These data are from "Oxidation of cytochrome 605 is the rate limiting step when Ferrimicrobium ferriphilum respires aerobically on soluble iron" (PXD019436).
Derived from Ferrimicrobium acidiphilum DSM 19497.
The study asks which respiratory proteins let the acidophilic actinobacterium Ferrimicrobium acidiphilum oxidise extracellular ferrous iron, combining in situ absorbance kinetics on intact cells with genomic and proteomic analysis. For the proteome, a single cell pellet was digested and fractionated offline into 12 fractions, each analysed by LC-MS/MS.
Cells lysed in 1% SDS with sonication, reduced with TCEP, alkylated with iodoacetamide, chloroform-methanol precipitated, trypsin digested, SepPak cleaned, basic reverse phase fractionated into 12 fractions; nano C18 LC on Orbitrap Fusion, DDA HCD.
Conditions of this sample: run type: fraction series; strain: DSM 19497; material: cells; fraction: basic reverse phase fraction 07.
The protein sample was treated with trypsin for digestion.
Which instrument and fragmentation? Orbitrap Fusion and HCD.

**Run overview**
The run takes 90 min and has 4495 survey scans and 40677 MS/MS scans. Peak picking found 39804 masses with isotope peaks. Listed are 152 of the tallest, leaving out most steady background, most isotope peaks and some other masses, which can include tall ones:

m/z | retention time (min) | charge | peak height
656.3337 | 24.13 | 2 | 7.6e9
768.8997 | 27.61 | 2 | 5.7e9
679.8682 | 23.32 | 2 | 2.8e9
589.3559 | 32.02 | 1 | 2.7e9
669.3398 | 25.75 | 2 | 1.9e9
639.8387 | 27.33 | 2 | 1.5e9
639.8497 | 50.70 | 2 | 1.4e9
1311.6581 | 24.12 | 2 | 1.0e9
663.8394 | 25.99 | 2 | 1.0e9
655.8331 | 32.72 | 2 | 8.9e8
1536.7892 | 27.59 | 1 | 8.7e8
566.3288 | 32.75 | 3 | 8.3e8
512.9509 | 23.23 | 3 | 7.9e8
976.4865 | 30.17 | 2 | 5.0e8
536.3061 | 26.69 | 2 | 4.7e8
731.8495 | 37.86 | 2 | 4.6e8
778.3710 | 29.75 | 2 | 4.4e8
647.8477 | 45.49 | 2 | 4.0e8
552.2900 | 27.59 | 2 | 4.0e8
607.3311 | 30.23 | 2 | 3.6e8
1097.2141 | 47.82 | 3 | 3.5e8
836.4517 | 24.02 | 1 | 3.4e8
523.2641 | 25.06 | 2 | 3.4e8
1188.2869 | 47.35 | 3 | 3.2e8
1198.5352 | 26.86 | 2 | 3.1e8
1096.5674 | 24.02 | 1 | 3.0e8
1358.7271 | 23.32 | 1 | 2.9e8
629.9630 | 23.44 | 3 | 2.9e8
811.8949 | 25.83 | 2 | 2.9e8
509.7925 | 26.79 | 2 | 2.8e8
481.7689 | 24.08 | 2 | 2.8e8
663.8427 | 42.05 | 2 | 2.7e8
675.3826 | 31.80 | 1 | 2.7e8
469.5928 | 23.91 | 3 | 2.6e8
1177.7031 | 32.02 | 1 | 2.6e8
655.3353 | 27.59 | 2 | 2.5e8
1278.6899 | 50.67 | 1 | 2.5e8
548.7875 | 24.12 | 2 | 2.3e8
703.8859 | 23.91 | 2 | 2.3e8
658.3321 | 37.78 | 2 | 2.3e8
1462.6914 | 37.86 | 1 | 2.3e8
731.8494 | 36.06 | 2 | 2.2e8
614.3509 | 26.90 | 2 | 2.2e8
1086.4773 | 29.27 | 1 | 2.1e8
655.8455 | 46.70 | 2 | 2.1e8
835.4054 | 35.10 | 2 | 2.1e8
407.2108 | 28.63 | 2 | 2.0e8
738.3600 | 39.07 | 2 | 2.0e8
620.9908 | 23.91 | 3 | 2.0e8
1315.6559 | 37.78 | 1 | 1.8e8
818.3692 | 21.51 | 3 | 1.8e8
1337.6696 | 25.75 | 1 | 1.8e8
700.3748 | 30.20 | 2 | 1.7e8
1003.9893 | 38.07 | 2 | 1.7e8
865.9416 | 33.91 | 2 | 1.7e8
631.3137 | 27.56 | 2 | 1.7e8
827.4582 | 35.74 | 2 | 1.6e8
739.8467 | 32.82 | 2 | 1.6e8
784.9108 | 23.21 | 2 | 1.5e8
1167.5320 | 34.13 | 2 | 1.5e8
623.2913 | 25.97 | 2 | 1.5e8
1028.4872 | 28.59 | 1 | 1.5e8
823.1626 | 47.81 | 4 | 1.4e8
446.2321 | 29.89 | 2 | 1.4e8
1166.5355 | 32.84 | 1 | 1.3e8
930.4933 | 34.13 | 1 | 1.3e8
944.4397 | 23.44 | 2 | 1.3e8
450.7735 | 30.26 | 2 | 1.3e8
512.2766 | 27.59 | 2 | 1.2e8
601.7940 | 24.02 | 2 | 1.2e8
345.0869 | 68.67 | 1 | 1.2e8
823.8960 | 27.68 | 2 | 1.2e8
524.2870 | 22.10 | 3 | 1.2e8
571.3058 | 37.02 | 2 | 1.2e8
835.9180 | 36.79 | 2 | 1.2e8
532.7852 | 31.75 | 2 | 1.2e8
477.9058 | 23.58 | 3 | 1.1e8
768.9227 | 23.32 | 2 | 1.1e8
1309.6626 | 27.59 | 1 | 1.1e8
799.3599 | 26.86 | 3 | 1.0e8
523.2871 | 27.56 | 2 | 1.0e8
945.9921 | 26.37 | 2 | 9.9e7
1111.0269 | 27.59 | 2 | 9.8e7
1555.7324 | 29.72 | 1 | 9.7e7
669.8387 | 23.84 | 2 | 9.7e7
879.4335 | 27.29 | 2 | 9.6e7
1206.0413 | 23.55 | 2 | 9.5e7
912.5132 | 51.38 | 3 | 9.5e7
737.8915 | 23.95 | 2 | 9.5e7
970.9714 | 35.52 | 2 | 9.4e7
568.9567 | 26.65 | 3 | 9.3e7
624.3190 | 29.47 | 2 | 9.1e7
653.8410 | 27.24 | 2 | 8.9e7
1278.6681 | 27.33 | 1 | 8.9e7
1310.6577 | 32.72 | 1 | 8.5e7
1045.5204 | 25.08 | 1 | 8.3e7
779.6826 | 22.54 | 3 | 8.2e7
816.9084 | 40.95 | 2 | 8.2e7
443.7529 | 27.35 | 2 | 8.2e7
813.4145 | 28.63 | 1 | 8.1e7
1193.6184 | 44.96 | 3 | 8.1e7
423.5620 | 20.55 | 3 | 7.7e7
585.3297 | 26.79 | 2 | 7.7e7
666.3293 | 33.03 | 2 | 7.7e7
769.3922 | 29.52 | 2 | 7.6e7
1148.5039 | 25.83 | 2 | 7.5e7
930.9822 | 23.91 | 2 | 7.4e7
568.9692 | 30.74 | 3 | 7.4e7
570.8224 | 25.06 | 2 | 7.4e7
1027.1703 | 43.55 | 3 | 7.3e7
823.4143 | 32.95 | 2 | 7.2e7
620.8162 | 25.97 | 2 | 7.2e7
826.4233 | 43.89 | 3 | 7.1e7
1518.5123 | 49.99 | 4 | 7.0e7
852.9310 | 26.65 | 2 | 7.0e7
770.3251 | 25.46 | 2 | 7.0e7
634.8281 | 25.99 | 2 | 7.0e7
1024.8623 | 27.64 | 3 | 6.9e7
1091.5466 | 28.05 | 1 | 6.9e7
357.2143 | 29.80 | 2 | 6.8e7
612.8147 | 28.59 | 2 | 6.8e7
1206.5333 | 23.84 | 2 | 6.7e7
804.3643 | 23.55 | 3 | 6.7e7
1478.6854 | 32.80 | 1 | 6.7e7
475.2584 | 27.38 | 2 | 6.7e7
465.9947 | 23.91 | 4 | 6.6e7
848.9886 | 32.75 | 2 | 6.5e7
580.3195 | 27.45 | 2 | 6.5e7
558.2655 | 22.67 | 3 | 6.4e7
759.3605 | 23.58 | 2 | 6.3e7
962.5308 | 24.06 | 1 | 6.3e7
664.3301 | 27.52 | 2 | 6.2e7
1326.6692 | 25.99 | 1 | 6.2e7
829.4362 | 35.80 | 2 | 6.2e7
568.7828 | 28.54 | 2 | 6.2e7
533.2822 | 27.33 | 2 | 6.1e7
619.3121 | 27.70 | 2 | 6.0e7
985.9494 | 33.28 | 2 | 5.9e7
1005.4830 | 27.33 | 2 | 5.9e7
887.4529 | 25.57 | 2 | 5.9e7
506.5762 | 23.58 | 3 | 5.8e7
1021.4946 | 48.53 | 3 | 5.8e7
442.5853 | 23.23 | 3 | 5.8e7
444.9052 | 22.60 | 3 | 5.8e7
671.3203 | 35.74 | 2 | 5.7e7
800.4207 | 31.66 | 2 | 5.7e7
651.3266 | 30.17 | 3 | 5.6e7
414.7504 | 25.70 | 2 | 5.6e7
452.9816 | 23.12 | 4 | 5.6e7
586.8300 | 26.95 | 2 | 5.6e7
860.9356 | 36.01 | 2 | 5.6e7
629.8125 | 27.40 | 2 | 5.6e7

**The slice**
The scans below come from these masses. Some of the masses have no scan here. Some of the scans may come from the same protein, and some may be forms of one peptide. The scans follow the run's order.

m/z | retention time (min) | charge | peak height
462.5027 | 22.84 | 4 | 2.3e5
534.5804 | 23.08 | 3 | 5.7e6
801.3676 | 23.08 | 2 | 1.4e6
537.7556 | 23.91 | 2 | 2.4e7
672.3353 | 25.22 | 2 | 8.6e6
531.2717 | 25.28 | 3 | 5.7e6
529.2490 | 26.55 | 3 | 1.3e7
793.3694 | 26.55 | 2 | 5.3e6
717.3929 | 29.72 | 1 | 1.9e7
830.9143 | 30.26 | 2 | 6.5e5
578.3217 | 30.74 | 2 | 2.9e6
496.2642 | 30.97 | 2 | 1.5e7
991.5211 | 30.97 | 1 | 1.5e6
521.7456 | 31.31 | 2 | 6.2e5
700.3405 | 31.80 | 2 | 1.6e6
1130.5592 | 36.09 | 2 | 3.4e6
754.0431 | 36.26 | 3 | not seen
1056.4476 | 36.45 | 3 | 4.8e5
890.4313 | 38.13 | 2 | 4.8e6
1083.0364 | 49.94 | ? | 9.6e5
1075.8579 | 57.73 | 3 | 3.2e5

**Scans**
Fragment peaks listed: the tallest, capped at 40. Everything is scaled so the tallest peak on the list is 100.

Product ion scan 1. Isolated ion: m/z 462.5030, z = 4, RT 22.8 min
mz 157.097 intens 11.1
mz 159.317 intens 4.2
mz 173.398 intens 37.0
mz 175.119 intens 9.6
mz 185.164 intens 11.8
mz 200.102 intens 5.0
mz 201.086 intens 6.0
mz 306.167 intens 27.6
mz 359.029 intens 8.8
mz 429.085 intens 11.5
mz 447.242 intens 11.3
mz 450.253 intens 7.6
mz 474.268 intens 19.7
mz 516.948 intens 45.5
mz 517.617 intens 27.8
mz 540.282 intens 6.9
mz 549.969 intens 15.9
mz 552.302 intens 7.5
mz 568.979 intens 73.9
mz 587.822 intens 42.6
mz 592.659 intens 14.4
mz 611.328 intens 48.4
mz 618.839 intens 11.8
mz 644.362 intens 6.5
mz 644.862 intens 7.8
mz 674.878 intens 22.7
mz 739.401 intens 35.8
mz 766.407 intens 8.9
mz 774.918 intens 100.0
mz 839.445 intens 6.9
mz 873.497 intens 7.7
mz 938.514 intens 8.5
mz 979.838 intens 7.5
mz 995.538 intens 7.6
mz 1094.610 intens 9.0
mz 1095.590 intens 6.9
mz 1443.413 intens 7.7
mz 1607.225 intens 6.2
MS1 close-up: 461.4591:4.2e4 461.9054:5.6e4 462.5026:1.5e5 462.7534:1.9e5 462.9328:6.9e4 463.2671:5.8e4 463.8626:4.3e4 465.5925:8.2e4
Ions assigned: 157.097 = internal GV; 175.119 = y1; 200.102 = b3; 201.086 = internal AQ(deam); 306.167 = y5++; 450.253 = y12+++; 474.268 = y4; 516.948 = y14+++; 540.282 = y10++; 549.969 = y15+++; 568.979 = y16+++; 592.659 = y17+++; 611.328 = y5; 618.839 = b13++; 674.878 = y12++; 739.401 = y13++; 766.407 = y14-NH3++; 774.918 = y14++
Possible peptides:
* AAGVAQ(deam)LRPGNTVHAVER	high, 98%
Source protein: Aminopeptidase YpdF (ypdF, A0A0D8FS76)

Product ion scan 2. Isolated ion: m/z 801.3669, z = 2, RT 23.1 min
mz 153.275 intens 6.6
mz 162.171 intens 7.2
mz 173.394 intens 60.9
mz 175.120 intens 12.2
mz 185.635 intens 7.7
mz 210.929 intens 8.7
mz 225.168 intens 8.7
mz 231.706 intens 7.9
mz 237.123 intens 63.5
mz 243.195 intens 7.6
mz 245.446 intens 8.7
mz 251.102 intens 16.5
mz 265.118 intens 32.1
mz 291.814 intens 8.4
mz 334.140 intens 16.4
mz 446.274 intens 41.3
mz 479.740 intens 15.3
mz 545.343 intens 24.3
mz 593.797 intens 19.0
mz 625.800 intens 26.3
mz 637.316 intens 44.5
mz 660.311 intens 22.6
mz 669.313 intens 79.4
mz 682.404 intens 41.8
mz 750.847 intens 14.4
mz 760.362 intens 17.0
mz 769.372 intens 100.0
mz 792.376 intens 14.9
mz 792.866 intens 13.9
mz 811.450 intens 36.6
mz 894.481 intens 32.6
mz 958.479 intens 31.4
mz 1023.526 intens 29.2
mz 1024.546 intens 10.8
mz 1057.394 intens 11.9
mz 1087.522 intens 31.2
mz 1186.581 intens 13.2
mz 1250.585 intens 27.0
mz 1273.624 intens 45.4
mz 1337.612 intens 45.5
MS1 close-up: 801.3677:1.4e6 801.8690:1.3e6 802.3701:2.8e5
Ions assigned: 175.120 = y1; 237.123 = a2; 251.102 = internal YS; 265.118 = b2; 334.140 = b3-H2O; 446.274 = y4; 479.740 = y8++; 545.343 = y5; 593.797 = y10-CH4SO++; 625.800 = y10++; 637.316 = y11-CH4SO++; 660.311 = y11-H2O++; 669.313 = y11++; 682.404 = y6; 750.847 = y12++; 769.372 = parent-CH4SO++; 792.376 = parent-H2O++; 792.866 = parent-NH3++; 811.450 = y7; 894.481 = y8-CH4SO; 958.479 = y8; 1023.526 = y9-CH4SO; 1057.394 = b8; 1087.522 = y9; 1186.581 = y10-CH4SO; 1250.585 = y10; 1273.624 = y11-CH4SO; 1337.612 = y11
Possible peptides:
* TYSYEM(ox)EHVSAIR	high, 99%
Source protein: Molybdopterin synthase catalytic subunit 1 (moaE1, A0A0D8FUN6)

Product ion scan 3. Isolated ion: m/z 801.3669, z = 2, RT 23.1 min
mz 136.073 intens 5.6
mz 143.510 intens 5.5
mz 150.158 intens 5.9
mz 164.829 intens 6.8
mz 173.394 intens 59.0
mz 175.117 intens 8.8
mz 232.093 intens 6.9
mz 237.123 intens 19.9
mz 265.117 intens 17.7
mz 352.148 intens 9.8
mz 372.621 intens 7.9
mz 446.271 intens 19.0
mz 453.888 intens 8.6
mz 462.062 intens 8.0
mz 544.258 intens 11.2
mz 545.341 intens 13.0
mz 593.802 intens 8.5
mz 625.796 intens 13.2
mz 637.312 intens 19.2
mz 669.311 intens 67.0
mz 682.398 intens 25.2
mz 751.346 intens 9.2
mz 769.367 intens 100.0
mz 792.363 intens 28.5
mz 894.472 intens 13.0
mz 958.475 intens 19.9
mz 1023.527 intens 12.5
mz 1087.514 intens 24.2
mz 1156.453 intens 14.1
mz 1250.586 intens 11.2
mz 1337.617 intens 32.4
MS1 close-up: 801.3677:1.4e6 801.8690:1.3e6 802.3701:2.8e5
The same precursor as scan 2 and at about the same time. Recurring here: that scan's y5, y6, y8, y9, y10, y10++, y11 and y11++.
Ions assigned: 136.073 = Imm-Y; 175.117 = y1; 237.123 = a2; 265.117 = b2; 352.148 = b3; 446.271 = y4; 544.258 = y9++; 545.341 = y5; 625.796 = y10++; 637.312 = y11-CH4SO++; 669.311 = y11++; 682.398 = y6; 769.367 = parent-CH4SO++; 792.363 = parent-H2O++; 894.472 = y8-CH4SO; 958.475 = y8; 1087.514 = y9; 1156.453 = b9; 1250.586 = y10; 1337.617 = y11
Possible peptides:
* TYSYEM(ox)EHVSAIR	high, 99%
Source protein: Molybdopterin synthase catalytic subunit 1 (moaE1, A0A0D8FUN6)

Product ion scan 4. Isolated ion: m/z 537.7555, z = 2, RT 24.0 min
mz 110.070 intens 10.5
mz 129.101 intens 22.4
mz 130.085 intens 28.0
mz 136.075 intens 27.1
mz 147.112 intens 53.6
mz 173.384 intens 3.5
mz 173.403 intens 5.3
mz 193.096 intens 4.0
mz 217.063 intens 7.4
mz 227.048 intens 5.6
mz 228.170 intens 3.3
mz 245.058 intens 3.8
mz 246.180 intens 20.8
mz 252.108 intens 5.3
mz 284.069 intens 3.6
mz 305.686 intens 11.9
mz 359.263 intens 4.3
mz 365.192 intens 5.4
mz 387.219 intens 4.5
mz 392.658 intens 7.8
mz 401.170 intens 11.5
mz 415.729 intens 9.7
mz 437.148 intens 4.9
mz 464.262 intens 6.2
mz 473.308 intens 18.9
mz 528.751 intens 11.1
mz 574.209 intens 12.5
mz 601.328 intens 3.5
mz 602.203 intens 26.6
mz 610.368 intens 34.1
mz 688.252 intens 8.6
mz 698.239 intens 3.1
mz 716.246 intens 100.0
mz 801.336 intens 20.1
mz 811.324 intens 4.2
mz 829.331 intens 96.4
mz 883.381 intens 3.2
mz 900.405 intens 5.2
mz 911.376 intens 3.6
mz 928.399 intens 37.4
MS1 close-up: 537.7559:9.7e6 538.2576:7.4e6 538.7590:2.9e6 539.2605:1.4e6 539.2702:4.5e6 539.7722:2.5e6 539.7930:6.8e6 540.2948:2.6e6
Ions assigned: 110.070 = Imm-H; 129.101 = y1-H2O; 130.085 = y1-NH3; 136.075 = Imm-Y; 147.112 = y1; 217.063 = a2; 227.048 = b2-H2O; 228.170 = y2-H2O; 245.058 = b2; 246.180 = y2; 252.108 = internal HN; 284.069 = b3-H2O; 305.686 = y5++; 359.263 = y3; 365.192 = internal HNI; 387.219 = y6++; 415.729 = y7++; 464.262 = internal HNIV; 473.308 = y4; 528.751 = parent-H2O++; 574.209 = a5; 602.203 = b5; 610.368 = y5; 688.252 = a6; 698.239 = b6-H2O; 716.246 = b6; 801.336 = a7; 811.324 = b7-H2O; 829.331 = b7; 900.405 = a8; 911.376 = b8-NH3; 928.399 = b8
Possible peptides:
* C(pyrocam)TGYHNIVK	medium, 75%
* something else	very low, 25%
Source protein: Carbon monoxide dehydrogenase small chain (coxS, A0A0D8FWN7), if the peptide is right

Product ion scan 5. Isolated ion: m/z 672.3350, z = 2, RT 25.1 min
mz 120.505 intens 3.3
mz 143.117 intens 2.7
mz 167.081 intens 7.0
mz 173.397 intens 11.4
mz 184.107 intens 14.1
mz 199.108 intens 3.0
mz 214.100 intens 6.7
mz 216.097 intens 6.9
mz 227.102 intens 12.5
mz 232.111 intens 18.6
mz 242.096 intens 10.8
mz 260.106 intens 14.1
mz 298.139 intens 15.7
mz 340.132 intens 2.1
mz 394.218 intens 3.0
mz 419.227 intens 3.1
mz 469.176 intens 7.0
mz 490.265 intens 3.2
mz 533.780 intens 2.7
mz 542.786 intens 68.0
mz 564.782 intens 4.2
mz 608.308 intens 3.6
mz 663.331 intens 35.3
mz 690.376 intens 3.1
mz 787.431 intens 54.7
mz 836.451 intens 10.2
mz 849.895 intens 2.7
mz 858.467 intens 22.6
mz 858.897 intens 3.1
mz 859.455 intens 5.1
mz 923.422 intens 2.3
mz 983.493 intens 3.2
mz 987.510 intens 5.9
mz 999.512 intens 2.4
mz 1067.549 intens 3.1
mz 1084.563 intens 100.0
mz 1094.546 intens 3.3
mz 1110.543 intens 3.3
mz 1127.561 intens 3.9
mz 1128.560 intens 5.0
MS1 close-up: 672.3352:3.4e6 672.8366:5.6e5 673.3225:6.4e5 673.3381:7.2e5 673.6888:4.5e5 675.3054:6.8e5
Ions assigned: 199.108 = internal PE-CO; 227.102 = internal PE; 232.111 = a2; 242.096 = b2-H2O; 260.106 = b2; 298.139 = internal PEA; 340.132 = b3-NH3; 394.218 = y8++; 419.227 = y4; 469.176 = b4-NH3; 490.265 = y5; 533.780 = y11-H2O++; 542.786 = y11++; 608.308 = y12++; 663.331 = parent-H2O++; 690.376 = y7; 787.431 = y8; 858.467 = y9; 987.510 = y10; 1084.563 = y11
Possible peptides:
* QMPEAPSLANSAK	high, 99%
Source protein: Formiminotransferase-cyclodeaminase (FEAC_16140, A0A0D8FTS9)

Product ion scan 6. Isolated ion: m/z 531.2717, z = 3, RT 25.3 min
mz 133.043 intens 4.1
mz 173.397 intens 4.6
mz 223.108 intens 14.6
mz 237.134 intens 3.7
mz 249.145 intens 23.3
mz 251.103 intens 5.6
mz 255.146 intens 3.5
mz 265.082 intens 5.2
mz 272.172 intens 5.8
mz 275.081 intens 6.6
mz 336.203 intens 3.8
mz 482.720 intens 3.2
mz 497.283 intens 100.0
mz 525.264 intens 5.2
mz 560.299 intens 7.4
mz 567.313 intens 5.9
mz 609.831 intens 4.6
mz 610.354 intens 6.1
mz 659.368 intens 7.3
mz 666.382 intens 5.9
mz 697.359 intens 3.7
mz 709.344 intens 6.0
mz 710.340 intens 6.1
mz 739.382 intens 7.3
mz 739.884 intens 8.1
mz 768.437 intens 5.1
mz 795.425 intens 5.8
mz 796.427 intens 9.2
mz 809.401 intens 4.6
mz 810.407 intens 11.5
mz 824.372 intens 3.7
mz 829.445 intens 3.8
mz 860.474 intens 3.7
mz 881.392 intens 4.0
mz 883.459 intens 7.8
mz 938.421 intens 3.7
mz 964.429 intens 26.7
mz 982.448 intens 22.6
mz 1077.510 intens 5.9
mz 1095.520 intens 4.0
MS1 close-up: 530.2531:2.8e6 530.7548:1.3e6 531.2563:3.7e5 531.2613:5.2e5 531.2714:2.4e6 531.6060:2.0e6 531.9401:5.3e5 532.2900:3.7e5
Ions assigned: 133.043 = Imm-C(cam); 237.134 = internal VH; 249.145 = y4++; 255.146 = y2-NH3; 272.172 = y2; 275.081 = b3; 336.203 = internal VVH; 482.720 = b10-H2O++; 497.283 = y4; 525.264 = parent-H2O+++; 560.299 = y10++; 609.831 = y11++; 659.368 = y12++; 709.344 = b7; 739.382 = y13++; 739.884 = y13++ M+1; 768.437 = y7; 824.372 = b8; 881.392 = b9; 883.459 = y8; 964.429 = b10-H2O; 982.448 = b10; 1077.510 = b11-H2O; 1095.520 = b11
Possible peptides:
* GGC(cam)VVHVDGTIPQPR	high, 99%
Source protein: Bifunctional phosphoglucose/phosphomannose isomerase (FEAC_12120, A0A0D8FVD4)

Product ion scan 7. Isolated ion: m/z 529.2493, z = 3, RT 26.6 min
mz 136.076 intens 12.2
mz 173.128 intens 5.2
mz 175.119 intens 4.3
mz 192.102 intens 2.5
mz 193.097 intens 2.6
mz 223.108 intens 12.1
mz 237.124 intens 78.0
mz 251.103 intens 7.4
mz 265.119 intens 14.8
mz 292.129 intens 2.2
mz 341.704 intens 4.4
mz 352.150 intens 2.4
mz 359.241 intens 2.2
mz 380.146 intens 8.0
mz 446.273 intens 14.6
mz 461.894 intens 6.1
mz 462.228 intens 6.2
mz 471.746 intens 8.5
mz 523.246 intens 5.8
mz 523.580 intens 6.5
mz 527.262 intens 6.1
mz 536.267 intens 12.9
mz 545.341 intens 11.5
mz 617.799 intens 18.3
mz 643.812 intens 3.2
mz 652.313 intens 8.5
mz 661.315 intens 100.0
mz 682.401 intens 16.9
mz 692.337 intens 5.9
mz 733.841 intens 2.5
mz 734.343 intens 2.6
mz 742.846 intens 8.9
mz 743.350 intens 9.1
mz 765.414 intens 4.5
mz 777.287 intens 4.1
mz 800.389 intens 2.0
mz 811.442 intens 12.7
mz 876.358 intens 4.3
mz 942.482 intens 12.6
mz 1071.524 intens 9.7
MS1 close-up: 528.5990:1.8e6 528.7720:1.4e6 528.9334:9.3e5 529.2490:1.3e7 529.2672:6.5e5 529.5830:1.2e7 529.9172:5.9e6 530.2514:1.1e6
Compared with scan 2, this peptide measures about 15.99 Da lighter. Shared peaks include scan 2's b2, y1, y4, y5, y6 and y7. Shifted by that mass, divided by the ion's charge: scan 2's y8 to 942.482, y8++ to 471.746, y9 to 1071.524, y10++ to 617.799, y11++ to 661.315.
Ions assigned: 136.076 = Imm-Y; 175.119 = y1; 223.108 = internal YS-CO; 237.124 = a2; 251.103 = internal YS; 265.119 = b2; 341.704 = y6++; 352.150 = b3; 359.241 = y3; 380.146 = internal SYE; 446.273 = y4; 471.746 = y8++; 523.246 = parent-H2O+++; 523.580 = parent-H2O+++ M+1; 527.262 = y9-H2O++; 536.267 = y9++; 545.341 = y5; 617.799 = y10++; 652.313 = y11-H2O++; 661.315 = y11++; 682.401 = y6; 733.841 = y12-H2O++; 734.343 = y12-H2O++ M+1; 742.846 = y12++; 743.350 = y12++ M+1; 811.442 = y7; 942.482 = y8; 1071.524 = y9
Possible peptides:
* TYSYEMEHVSAIR	high, 99%
Source protein: Molybdopterin synthase catalytic subunit 1 (moaE1, A0A0D8FUN6)

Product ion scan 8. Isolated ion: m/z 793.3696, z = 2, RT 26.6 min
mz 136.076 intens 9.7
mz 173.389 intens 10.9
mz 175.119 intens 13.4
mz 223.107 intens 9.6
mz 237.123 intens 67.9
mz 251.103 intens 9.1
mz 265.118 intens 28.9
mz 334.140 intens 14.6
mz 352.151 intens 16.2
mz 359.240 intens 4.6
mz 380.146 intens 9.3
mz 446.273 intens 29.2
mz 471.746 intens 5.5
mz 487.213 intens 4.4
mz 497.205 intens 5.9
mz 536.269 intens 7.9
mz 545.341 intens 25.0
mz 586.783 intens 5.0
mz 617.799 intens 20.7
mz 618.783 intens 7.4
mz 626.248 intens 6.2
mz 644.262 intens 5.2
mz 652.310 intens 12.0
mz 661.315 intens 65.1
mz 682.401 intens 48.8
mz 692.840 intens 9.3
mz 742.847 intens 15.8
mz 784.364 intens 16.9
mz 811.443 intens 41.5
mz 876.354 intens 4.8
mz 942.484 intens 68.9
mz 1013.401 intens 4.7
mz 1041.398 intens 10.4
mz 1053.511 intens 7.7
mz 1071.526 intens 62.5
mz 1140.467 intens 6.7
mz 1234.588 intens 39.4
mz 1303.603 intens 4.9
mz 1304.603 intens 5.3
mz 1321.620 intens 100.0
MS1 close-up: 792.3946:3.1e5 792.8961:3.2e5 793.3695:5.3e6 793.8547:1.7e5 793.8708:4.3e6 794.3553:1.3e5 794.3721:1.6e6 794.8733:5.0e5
Same neutral mass as scan 7, in a different charge state and at about the same time. Shared peaks include scan 7's y7, y8, y8++, y9, y9++, y10++, y11++ and y12++.
Ions assigned: 136.076 = Imm-Y; 175.119 = y1; 223.107 = internal YS-CO; 237.123 = a2; 251.103 = internal YS; 265.118 = b2; 334.140 = b3-H2O; 352.151 = b3; 359.240 = y3; 380.146 = internal SYE; 446.273 = y4; 471.746 = y8++; 497.205 = b4-H2O; 536.269 = y9++; 545.341 = y5; 617.799 = y10++; 626.248 = b5-H2O; 644.262 = b5; 652.310 = y11-H2O++; 661.315 = y11++; 682.401 = y6; 742.847 = y12++; 784.364 = parent-H2O++; 811.443 = y7; 942.484 = y8; 1013.401 = a8; 1041.398 = b8; 1053.511 = y9-H2O; 1071.526 = y9; 1140.467 = b9; 1234.588 = y10; 1303.603 = y11-H2O; 1304.603 = y11-NH3; 1321.620 = y11
Possible peptides:
* TYSYEMEHVSAIR	high, 99%
Source protein: Molybdopterin synthase catalytic subunit 1 (moaE1, A0A0D8FUN6)

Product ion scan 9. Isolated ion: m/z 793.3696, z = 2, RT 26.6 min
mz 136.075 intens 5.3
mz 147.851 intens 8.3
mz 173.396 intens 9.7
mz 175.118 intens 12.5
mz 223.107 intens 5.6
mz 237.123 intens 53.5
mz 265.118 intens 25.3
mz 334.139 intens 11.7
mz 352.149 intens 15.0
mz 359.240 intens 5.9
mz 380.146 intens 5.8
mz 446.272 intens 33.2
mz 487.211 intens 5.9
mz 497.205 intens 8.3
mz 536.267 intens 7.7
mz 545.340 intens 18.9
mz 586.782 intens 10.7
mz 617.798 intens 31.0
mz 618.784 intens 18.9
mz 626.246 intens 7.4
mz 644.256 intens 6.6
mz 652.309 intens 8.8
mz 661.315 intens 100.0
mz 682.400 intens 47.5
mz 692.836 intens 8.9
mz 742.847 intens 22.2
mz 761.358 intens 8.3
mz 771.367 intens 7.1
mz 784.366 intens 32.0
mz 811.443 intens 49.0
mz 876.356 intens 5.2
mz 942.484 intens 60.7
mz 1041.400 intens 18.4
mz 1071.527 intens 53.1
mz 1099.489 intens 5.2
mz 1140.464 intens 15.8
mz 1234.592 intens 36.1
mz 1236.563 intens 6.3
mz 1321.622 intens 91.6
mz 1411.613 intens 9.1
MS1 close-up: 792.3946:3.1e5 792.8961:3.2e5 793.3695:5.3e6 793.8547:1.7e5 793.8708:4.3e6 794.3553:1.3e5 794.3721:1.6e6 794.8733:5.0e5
The same precursor as scan 8 and at about the same time. Shared peaks include scan 8's y8, y9, y9++, y10, y10++, y11, y11++ and y12++.
Ions assigned: 136.075 = Imm-Y; 175.118 = y1; 237.123 = a2; 265.118 = b2; 334.139 = b3-H2O; 352.149 = b3; 359.240 = y3; 380.146 = internal SYE; 446.272 = y4; 497.205 = b4-H2O; 536.267 = y9++; 545.340 = y5; 617.798 = y10++; 626.246 = b5-H2O; 644.256 = b5; 652.309 = y11-H2O++; 661.315 = y11++; 682.400 = y6; 742.847 = y12++; 784.366 = parent-H2O++; 811.443 = y7; 942.484 = y8; 1041.400 = b8; 1071.527 = y9; 1140.464 = b9; 1234.592 = y10; 1321.622 = y11; 1411.613 = b12
Possible peptides:
* TYSYEMEHVSAIR	high, 99%
Source protein: Molybdopterin synthase catalytic subunit 1 (moaE1, A0A0D8FUN6)

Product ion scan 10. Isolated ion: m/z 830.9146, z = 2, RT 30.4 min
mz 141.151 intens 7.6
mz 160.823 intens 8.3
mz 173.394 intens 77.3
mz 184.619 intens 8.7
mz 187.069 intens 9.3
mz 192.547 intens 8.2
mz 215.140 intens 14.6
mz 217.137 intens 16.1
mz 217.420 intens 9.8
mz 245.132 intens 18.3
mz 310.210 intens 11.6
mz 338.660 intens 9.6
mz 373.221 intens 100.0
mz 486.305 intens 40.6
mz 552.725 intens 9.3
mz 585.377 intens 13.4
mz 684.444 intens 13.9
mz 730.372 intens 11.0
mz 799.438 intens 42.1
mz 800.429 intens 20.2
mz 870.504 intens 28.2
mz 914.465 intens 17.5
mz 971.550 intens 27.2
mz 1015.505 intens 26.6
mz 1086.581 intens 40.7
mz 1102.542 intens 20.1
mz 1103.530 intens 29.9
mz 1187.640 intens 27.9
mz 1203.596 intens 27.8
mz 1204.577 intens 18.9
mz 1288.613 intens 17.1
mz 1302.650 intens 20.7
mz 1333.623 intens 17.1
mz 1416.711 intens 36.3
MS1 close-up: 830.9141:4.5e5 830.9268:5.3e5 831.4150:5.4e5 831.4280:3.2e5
Ions assigned: 217.137 = a2; 245.132 = b2; 373.221 = y3; 486.305 = y4; 585.377 = y5; 684.444 = y6; 870.504 = y8; 971.550 = y9; 1086.581 = y10; 1187.640 = y11; 1288.613 = b12; 1302.650 = y12; 1416.711 = y13
Possible peptides:
* MLNDTDTGEVVIPTR	high, 99%
Source protein: DNA polymerase III subunit beta (dnaN, A0A0D8FT37)

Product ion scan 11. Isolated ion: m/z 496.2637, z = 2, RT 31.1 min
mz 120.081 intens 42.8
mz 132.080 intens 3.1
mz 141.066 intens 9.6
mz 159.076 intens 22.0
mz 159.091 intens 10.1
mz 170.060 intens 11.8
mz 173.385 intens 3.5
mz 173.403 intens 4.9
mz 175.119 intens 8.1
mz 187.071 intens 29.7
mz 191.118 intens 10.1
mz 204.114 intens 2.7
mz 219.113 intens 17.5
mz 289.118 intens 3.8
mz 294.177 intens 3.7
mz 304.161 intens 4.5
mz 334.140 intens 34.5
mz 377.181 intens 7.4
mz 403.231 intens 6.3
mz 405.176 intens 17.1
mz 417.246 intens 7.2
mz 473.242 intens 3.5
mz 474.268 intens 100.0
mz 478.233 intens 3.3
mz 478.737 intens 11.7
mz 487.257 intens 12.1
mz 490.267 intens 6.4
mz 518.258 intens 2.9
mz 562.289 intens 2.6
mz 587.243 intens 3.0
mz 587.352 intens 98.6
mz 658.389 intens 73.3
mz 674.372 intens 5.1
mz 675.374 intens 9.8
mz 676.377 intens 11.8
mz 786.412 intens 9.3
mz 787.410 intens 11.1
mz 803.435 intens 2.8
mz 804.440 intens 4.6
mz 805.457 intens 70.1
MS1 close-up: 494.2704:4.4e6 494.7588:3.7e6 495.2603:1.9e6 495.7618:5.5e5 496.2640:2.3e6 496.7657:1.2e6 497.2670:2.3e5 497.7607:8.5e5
Ions assigned: 120.081 = Imm-F; 159.076 = a2; 175.119 = y1; 187.071 = b2; 191.118 = internal FA-CO; 219.113 = internal FA; 294.177 = y5++; 304.161 = y2; 334.140 = b3; 377.181 = a4; 403.231 = y7++; 405.176 = b4; 417.246 = y3; 474.268 = y4; 487.257 = parent-H2O++; 490.267 = a5; 518.258 = b5; 587.352 = y5; 658.389 = y6; 805.457 = y7
Possible peptides:
* GEFALGLER	high, 99%
Source protein: NADH-quinone oxidoreductase subunit 1 (nqo1, A0A0D8FWY3)

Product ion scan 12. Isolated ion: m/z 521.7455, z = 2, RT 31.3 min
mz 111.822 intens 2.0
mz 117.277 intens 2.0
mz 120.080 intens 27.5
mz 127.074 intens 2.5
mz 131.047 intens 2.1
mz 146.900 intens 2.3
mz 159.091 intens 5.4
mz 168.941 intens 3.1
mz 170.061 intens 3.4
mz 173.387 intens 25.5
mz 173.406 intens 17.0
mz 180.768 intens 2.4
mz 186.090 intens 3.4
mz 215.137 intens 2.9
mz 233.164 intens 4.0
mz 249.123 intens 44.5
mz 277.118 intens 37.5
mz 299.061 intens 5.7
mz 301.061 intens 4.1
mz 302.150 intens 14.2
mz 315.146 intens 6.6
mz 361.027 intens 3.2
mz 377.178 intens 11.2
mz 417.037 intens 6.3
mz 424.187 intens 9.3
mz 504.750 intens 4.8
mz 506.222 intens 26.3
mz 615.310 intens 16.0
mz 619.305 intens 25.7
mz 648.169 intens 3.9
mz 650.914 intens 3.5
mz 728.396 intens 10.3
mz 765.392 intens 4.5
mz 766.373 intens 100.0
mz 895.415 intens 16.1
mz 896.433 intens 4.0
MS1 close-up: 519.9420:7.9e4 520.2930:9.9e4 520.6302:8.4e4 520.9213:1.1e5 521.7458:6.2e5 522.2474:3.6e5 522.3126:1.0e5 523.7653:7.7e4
Ions assigned: 120.080 = Imm-F; 249.123 = a2; 277.118 = b2; 377.178 = y3; 424.187 = b3; 506.222 = y4; 619.305 = y5; 766.373 = y6; 895.415 = y7
Possible peptides:
* FEFLESN(deam)R	fairly high, 95%
Source protein: DNA polymerase III subunit beta (dnaN, A0A0D8FT37)

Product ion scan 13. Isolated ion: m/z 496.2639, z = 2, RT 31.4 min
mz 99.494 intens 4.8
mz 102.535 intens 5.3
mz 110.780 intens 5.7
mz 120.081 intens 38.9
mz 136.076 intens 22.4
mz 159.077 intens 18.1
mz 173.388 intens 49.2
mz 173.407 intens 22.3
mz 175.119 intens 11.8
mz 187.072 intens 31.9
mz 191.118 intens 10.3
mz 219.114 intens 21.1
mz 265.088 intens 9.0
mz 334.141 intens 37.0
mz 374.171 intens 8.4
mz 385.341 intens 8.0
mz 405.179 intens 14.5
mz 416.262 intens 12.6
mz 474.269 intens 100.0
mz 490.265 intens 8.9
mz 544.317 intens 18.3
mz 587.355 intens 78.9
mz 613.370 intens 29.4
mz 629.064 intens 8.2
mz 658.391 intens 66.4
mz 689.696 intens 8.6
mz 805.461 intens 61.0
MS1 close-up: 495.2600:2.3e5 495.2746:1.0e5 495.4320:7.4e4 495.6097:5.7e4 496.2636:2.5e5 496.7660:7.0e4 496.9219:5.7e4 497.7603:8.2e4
The same precursor as scan 11 and at about the same time. The peaks in common include scan 11's b2, b3, b4, y1, y4, y5, y6 and y7.
Ions assigned: 120.081 = Imm-F; 159.077 = a2; 175.119 = y1; 187.072 = b2; 191.118 = internal FA-CO; 219.114 = internal FA; 334.141 = b3; 405.179 = b4; 474.269 = y4; 587.355 = y5; 658.391 = y6; 805.461 = y7
Possible peptides:
* GEFALGLER	high, 99%
Source protein: NADH-quinone oxidoreductase subunit 1 (nqo1, A0A0D8FWY3)

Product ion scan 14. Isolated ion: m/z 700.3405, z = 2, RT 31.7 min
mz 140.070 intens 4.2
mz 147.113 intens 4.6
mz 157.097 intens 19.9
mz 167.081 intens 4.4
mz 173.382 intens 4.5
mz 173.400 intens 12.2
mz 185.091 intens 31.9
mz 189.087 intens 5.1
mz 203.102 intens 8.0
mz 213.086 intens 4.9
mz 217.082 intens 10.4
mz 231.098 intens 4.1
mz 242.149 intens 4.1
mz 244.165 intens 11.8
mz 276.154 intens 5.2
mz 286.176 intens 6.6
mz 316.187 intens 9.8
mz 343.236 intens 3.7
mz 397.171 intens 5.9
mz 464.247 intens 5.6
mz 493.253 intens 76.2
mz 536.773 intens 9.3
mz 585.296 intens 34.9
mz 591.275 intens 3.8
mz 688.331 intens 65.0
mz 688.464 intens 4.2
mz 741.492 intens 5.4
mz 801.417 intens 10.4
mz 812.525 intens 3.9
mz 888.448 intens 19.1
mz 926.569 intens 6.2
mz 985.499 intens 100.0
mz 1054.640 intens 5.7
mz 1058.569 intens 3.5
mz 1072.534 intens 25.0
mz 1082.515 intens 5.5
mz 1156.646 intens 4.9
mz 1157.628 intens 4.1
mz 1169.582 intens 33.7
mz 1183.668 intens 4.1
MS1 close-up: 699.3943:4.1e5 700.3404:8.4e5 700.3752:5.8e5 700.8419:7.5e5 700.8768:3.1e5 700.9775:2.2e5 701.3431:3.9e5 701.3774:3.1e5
Ions assigned: 147.113 = y1; 157.097 = internal PS-CO; 167.081 = internal PS-H2O; 185.091 = internal PS; 203.102 = a2; 213.086 = b2-H2O; 231.098 = b2; 276.154 = y2; 397.171 = b4-H2O; 493.253 = y8++; 536.773 = y9++; 585.296 = y10++; 591.275 = y4; 688.331 = y5; 801.417 = y6; 888.448 = y7; 985.499 = y8; 1072.534 = y9; 1169.582 = y10
Possible peptides:
* ETPSPSLPWQ(deam)EK	fairly high, 95%
Source protein: Molybdopterin synthase catalytic subunit 1 (moaE1, A0A0D8FUN6)

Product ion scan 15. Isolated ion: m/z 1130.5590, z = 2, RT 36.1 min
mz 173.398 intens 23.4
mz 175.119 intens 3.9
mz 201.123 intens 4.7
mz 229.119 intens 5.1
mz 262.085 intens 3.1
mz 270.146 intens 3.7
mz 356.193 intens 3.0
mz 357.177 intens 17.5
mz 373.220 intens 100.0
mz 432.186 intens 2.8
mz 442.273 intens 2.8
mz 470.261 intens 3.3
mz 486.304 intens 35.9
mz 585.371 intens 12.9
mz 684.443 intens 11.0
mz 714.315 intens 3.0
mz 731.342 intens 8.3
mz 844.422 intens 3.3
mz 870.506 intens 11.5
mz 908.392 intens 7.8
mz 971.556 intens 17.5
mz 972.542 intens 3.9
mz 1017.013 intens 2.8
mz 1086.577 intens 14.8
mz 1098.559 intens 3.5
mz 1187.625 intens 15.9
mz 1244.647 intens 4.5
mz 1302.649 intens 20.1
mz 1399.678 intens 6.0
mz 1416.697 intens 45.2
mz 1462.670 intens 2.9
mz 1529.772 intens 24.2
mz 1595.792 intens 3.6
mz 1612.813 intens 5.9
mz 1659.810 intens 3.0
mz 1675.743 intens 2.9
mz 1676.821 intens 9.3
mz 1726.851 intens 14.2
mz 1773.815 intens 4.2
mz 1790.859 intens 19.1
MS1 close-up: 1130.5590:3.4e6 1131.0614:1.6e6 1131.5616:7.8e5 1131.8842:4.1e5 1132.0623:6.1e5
Against scan 10, the neutral mass is about 599.29 Da heavier. The peaks in common include scan 10's y5, y6, y8, y9, y10, y11, y12 and y13. Shifted by that mass: scan 10's b2 to 844.422 (b8 here).
Ions assigned: 175.119 = y1; 201.123 = a2; 229.119 = b2; 262.085 = internal NM(ox); 356.193 = y3-NH3; 357.177 = b4; 373.220 = y3; 470.261 = b5; 486.304 = y4; 585.371 = y5; 684.443 = y6; 714.315 = b7-NH3; 731.342 = b7; 844.422 = b8; 870.506 = y8; 971.556 = y9; 1086.577 = y10; 1098.559 = parent-CH4SO++; 1187.625 = y11; 1302.649 = y12; 1399.678 = y13-NH3; 1416.697 = y13; 1529.772 = y14; 1612.813 = y15-CH4SO; 1675.743 = b16; 1676.821 = y15; 1726.851 = y16-CH4SO; 1773.815 = y16-NH3; 1790.859 = y16
Possible peptides:
* DIAGINM(ox)LNDTDTGEVVIPTR	high, 99%
Source protein: DNA polymerase III subunit beta (dnaN, A0A0D8FT37)

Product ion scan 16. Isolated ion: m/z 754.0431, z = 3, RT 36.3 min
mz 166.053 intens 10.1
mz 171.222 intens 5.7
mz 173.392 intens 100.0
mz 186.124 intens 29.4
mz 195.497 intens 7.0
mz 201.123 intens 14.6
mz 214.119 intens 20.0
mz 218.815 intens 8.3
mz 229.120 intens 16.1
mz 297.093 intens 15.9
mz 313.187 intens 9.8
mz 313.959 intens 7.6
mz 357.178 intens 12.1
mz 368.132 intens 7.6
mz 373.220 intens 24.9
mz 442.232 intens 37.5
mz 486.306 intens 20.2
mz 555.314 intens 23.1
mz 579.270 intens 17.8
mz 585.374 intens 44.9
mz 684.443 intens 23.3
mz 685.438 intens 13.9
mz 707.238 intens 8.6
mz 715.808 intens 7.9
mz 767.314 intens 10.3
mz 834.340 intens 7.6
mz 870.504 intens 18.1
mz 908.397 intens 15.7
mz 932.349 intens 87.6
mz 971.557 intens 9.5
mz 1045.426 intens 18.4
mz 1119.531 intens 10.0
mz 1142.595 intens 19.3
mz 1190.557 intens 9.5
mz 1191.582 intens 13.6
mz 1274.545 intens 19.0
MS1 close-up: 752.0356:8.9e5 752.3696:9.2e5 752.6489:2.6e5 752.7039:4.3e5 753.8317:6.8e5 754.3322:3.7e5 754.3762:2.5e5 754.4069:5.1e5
The same neutral mass as scan 15, at another charge and at about the same time. The peaks in common include that scan's b2, b4, y3, y4, y5, y6, y8 and y9.
Ions assigned: 201.123 = a2; 229.120 = b2; 357.178 = b4; 373.220 = y3; 486.306 = y4; 585.374 = y5; 684.443 = y6; 870.504 = y8; 971.557 = y9
Possible peptides:
* DIAGINM(ox)LNDTDTGEVVIPTR	fairly high, 90%
Source protein: DNA polymerase III subunit beta (dnaN, A0A0D8FT37)

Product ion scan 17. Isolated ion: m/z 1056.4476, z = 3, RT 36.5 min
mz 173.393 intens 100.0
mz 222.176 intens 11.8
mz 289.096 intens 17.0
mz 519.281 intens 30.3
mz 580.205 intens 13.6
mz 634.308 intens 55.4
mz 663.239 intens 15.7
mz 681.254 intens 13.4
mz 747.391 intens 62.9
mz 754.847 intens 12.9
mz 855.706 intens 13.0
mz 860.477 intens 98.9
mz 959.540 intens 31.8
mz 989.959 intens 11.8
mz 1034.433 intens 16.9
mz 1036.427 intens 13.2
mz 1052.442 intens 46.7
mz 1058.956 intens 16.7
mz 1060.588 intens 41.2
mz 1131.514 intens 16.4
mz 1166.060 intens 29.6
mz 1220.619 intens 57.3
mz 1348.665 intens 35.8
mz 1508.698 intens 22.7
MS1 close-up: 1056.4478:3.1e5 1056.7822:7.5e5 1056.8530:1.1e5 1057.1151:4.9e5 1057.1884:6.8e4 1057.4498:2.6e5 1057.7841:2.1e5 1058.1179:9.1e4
Ions assigned: 289.096 = internal C(cam)GA; 519.281 = y5; 580.205 = b5; 634.308 = y6; 663.239 = b6-H2O; 681.254 = b6; 747.391 = y7; 754.847 = y14++; 860.477 = y8; 959.540 = y9; 1034.433 = b10-H2O; 1052.442 = b10; 1060.588 = y10; 1220.619 = y11; 1348.665 = y13; 1508.698 = y14
Possible peptides:
* EDFGMTGTNVGC(cam)DTSSC(cam)GAC(cam)TVLLDGESVK	fairly high, 90%
Source protein: Carbon monoxide dehydrogenase small chain (coxS, A0A0D8FWN7)

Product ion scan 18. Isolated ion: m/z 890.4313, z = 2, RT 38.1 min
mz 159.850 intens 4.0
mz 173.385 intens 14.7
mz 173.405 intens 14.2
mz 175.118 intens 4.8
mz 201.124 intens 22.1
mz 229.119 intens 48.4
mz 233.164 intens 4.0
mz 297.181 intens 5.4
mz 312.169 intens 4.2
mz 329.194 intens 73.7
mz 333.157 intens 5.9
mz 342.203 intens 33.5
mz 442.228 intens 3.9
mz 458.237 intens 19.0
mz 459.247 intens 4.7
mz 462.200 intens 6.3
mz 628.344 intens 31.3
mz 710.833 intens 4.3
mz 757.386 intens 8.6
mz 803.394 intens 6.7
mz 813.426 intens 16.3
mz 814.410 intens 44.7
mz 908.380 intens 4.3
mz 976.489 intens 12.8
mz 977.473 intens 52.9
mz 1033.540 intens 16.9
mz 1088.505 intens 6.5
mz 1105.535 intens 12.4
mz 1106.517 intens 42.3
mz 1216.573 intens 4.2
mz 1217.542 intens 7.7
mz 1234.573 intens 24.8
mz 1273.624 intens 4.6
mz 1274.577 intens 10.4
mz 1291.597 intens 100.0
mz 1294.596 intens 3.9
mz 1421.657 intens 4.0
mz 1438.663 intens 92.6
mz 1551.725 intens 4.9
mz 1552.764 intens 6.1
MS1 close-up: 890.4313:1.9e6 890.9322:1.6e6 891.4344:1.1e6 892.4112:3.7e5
Ions assigned: 175.118 = y1; 201.124 = a2; 229.119 = b2; 312.169 = y3-NH3; 329.194 = y3; 333.157 = internal FGQ; 342.203 = b3; 458.237 = y4; 462.200 = internal FGQE; 628.344 = y6; 710.833 = y13-H2O++; 757.386 = y7; 803.394 = b7; 814.410 = y8; 977.473 = y9; 1088.505 = y10-H2O; 1106.517 = y10; 1216.573 = y11-H2O; 1217.542 = y11-NH3; 1234.573 = y11; 1274.577 = y12-NH3; 1291.597 = y12; 1438.663 = y13
Possible peptides:
* DLIFGQEYGQ(deam)GLEPGR	high, 99%
Source protein: NADH-quinone oxidoreductase subunit 1 (nqo1, A0A0D8FWY3)

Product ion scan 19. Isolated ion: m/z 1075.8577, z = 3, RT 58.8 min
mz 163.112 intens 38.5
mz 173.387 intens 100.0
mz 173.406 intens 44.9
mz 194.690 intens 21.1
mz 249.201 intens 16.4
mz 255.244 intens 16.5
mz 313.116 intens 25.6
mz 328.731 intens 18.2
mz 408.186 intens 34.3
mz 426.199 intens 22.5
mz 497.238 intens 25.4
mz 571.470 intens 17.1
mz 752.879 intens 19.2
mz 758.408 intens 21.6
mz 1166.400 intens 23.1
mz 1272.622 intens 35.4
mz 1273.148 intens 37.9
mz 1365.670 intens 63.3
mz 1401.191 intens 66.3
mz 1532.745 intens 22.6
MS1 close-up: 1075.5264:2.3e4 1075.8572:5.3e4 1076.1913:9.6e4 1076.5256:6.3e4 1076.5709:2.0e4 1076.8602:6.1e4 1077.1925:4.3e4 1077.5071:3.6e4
Ions assigned: none
Possible peptides: unassigned

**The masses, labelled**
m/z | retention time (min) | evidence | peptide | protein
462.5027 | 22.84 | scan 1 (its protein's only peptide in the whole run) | AAGVAQ(deam)LRPGNTVHAVER | ypdF (rests on one peptide)
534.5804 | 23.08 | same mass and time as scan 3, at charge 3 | TYSYEM(ox)EHVSAIR | moaE1
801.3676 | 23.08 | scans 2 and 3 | TYSYEM(ox)EHVSAIR | moaE1
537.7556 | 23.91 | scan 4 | C(pyrocam)TGYHNIVK (uncertain) | coxS, if the peptide is right
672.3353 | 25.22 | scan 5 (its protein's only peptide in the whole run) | QMPEAPSLANSAK | Formiminotransferase-cyclodeaminase (A0A0D8FTS9) (rests on one peptide)
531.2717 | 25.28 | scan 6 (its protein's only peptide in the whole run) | GGC(cam)VVHVDGTIPQPR | Bifunctional phosphoglucose/phosphomannose isomerase (A0A0D8FVD4) (rests on one peptide)
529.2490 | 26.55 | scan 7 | TYSYEMEHVSAIR | moaE1
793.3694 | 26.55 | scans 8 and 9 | TYSYEMEHVSAIR | moaE1
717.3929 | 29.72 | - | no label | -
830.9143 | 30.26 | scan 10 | MLNDTDTGEVVIPTR | dnaN
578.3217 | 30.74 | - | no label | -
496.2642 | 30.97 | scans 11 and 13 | GEFALGLER | nqo1
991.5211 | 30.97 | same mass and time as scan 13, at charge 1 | GEFALGLER | nqo1
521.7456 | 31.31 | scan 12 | FEFLESN(deam)R | dnaN
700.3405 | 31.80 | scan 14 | ETPSPSLPWQ(deam)EK | moaE1
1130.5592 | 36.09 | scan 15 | DIAGINM(ox)LNDTDTGEVVIPTR | dnaN
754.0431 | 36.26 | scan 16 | DIAGINM(ox)LNDTDTGEVVIPTR | dnaN
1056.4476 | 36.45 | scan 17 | EDFGMTGTNVGC(cam)DTSSC(cam)GAC(cam)TVLLDGESVK | coxS
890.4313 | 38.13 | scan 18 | DLIFGQEYGQ(deam)GLEPGR | nqo1
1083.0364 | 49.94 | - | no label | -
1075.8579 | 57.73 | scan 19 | no label | -

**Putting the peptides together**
- Scans 2, 3, 7, 8, 9 and 14: 2 peptides of Molybdopterin synthase catalytic subunit 1 (moaE1, A0A0D8FUN6). These scans cover residues 2-13 and 52-64 of its 169 residues.
- Scans 10, 12, 15 and 16: 3 peptides of DNA polymerase III subunit beta (dnaN, A0A0D8FT37). These scans cover residues 175-195 and 339-346 of its 368 residues.
- Scans 11, 13 and 18: 2 peptides of NADH-quinone oxidoreductase subunit 1 (nqo1, A0A0D8FWY3). These scans cover residues 123-131 and 263-278 of its 431 residues.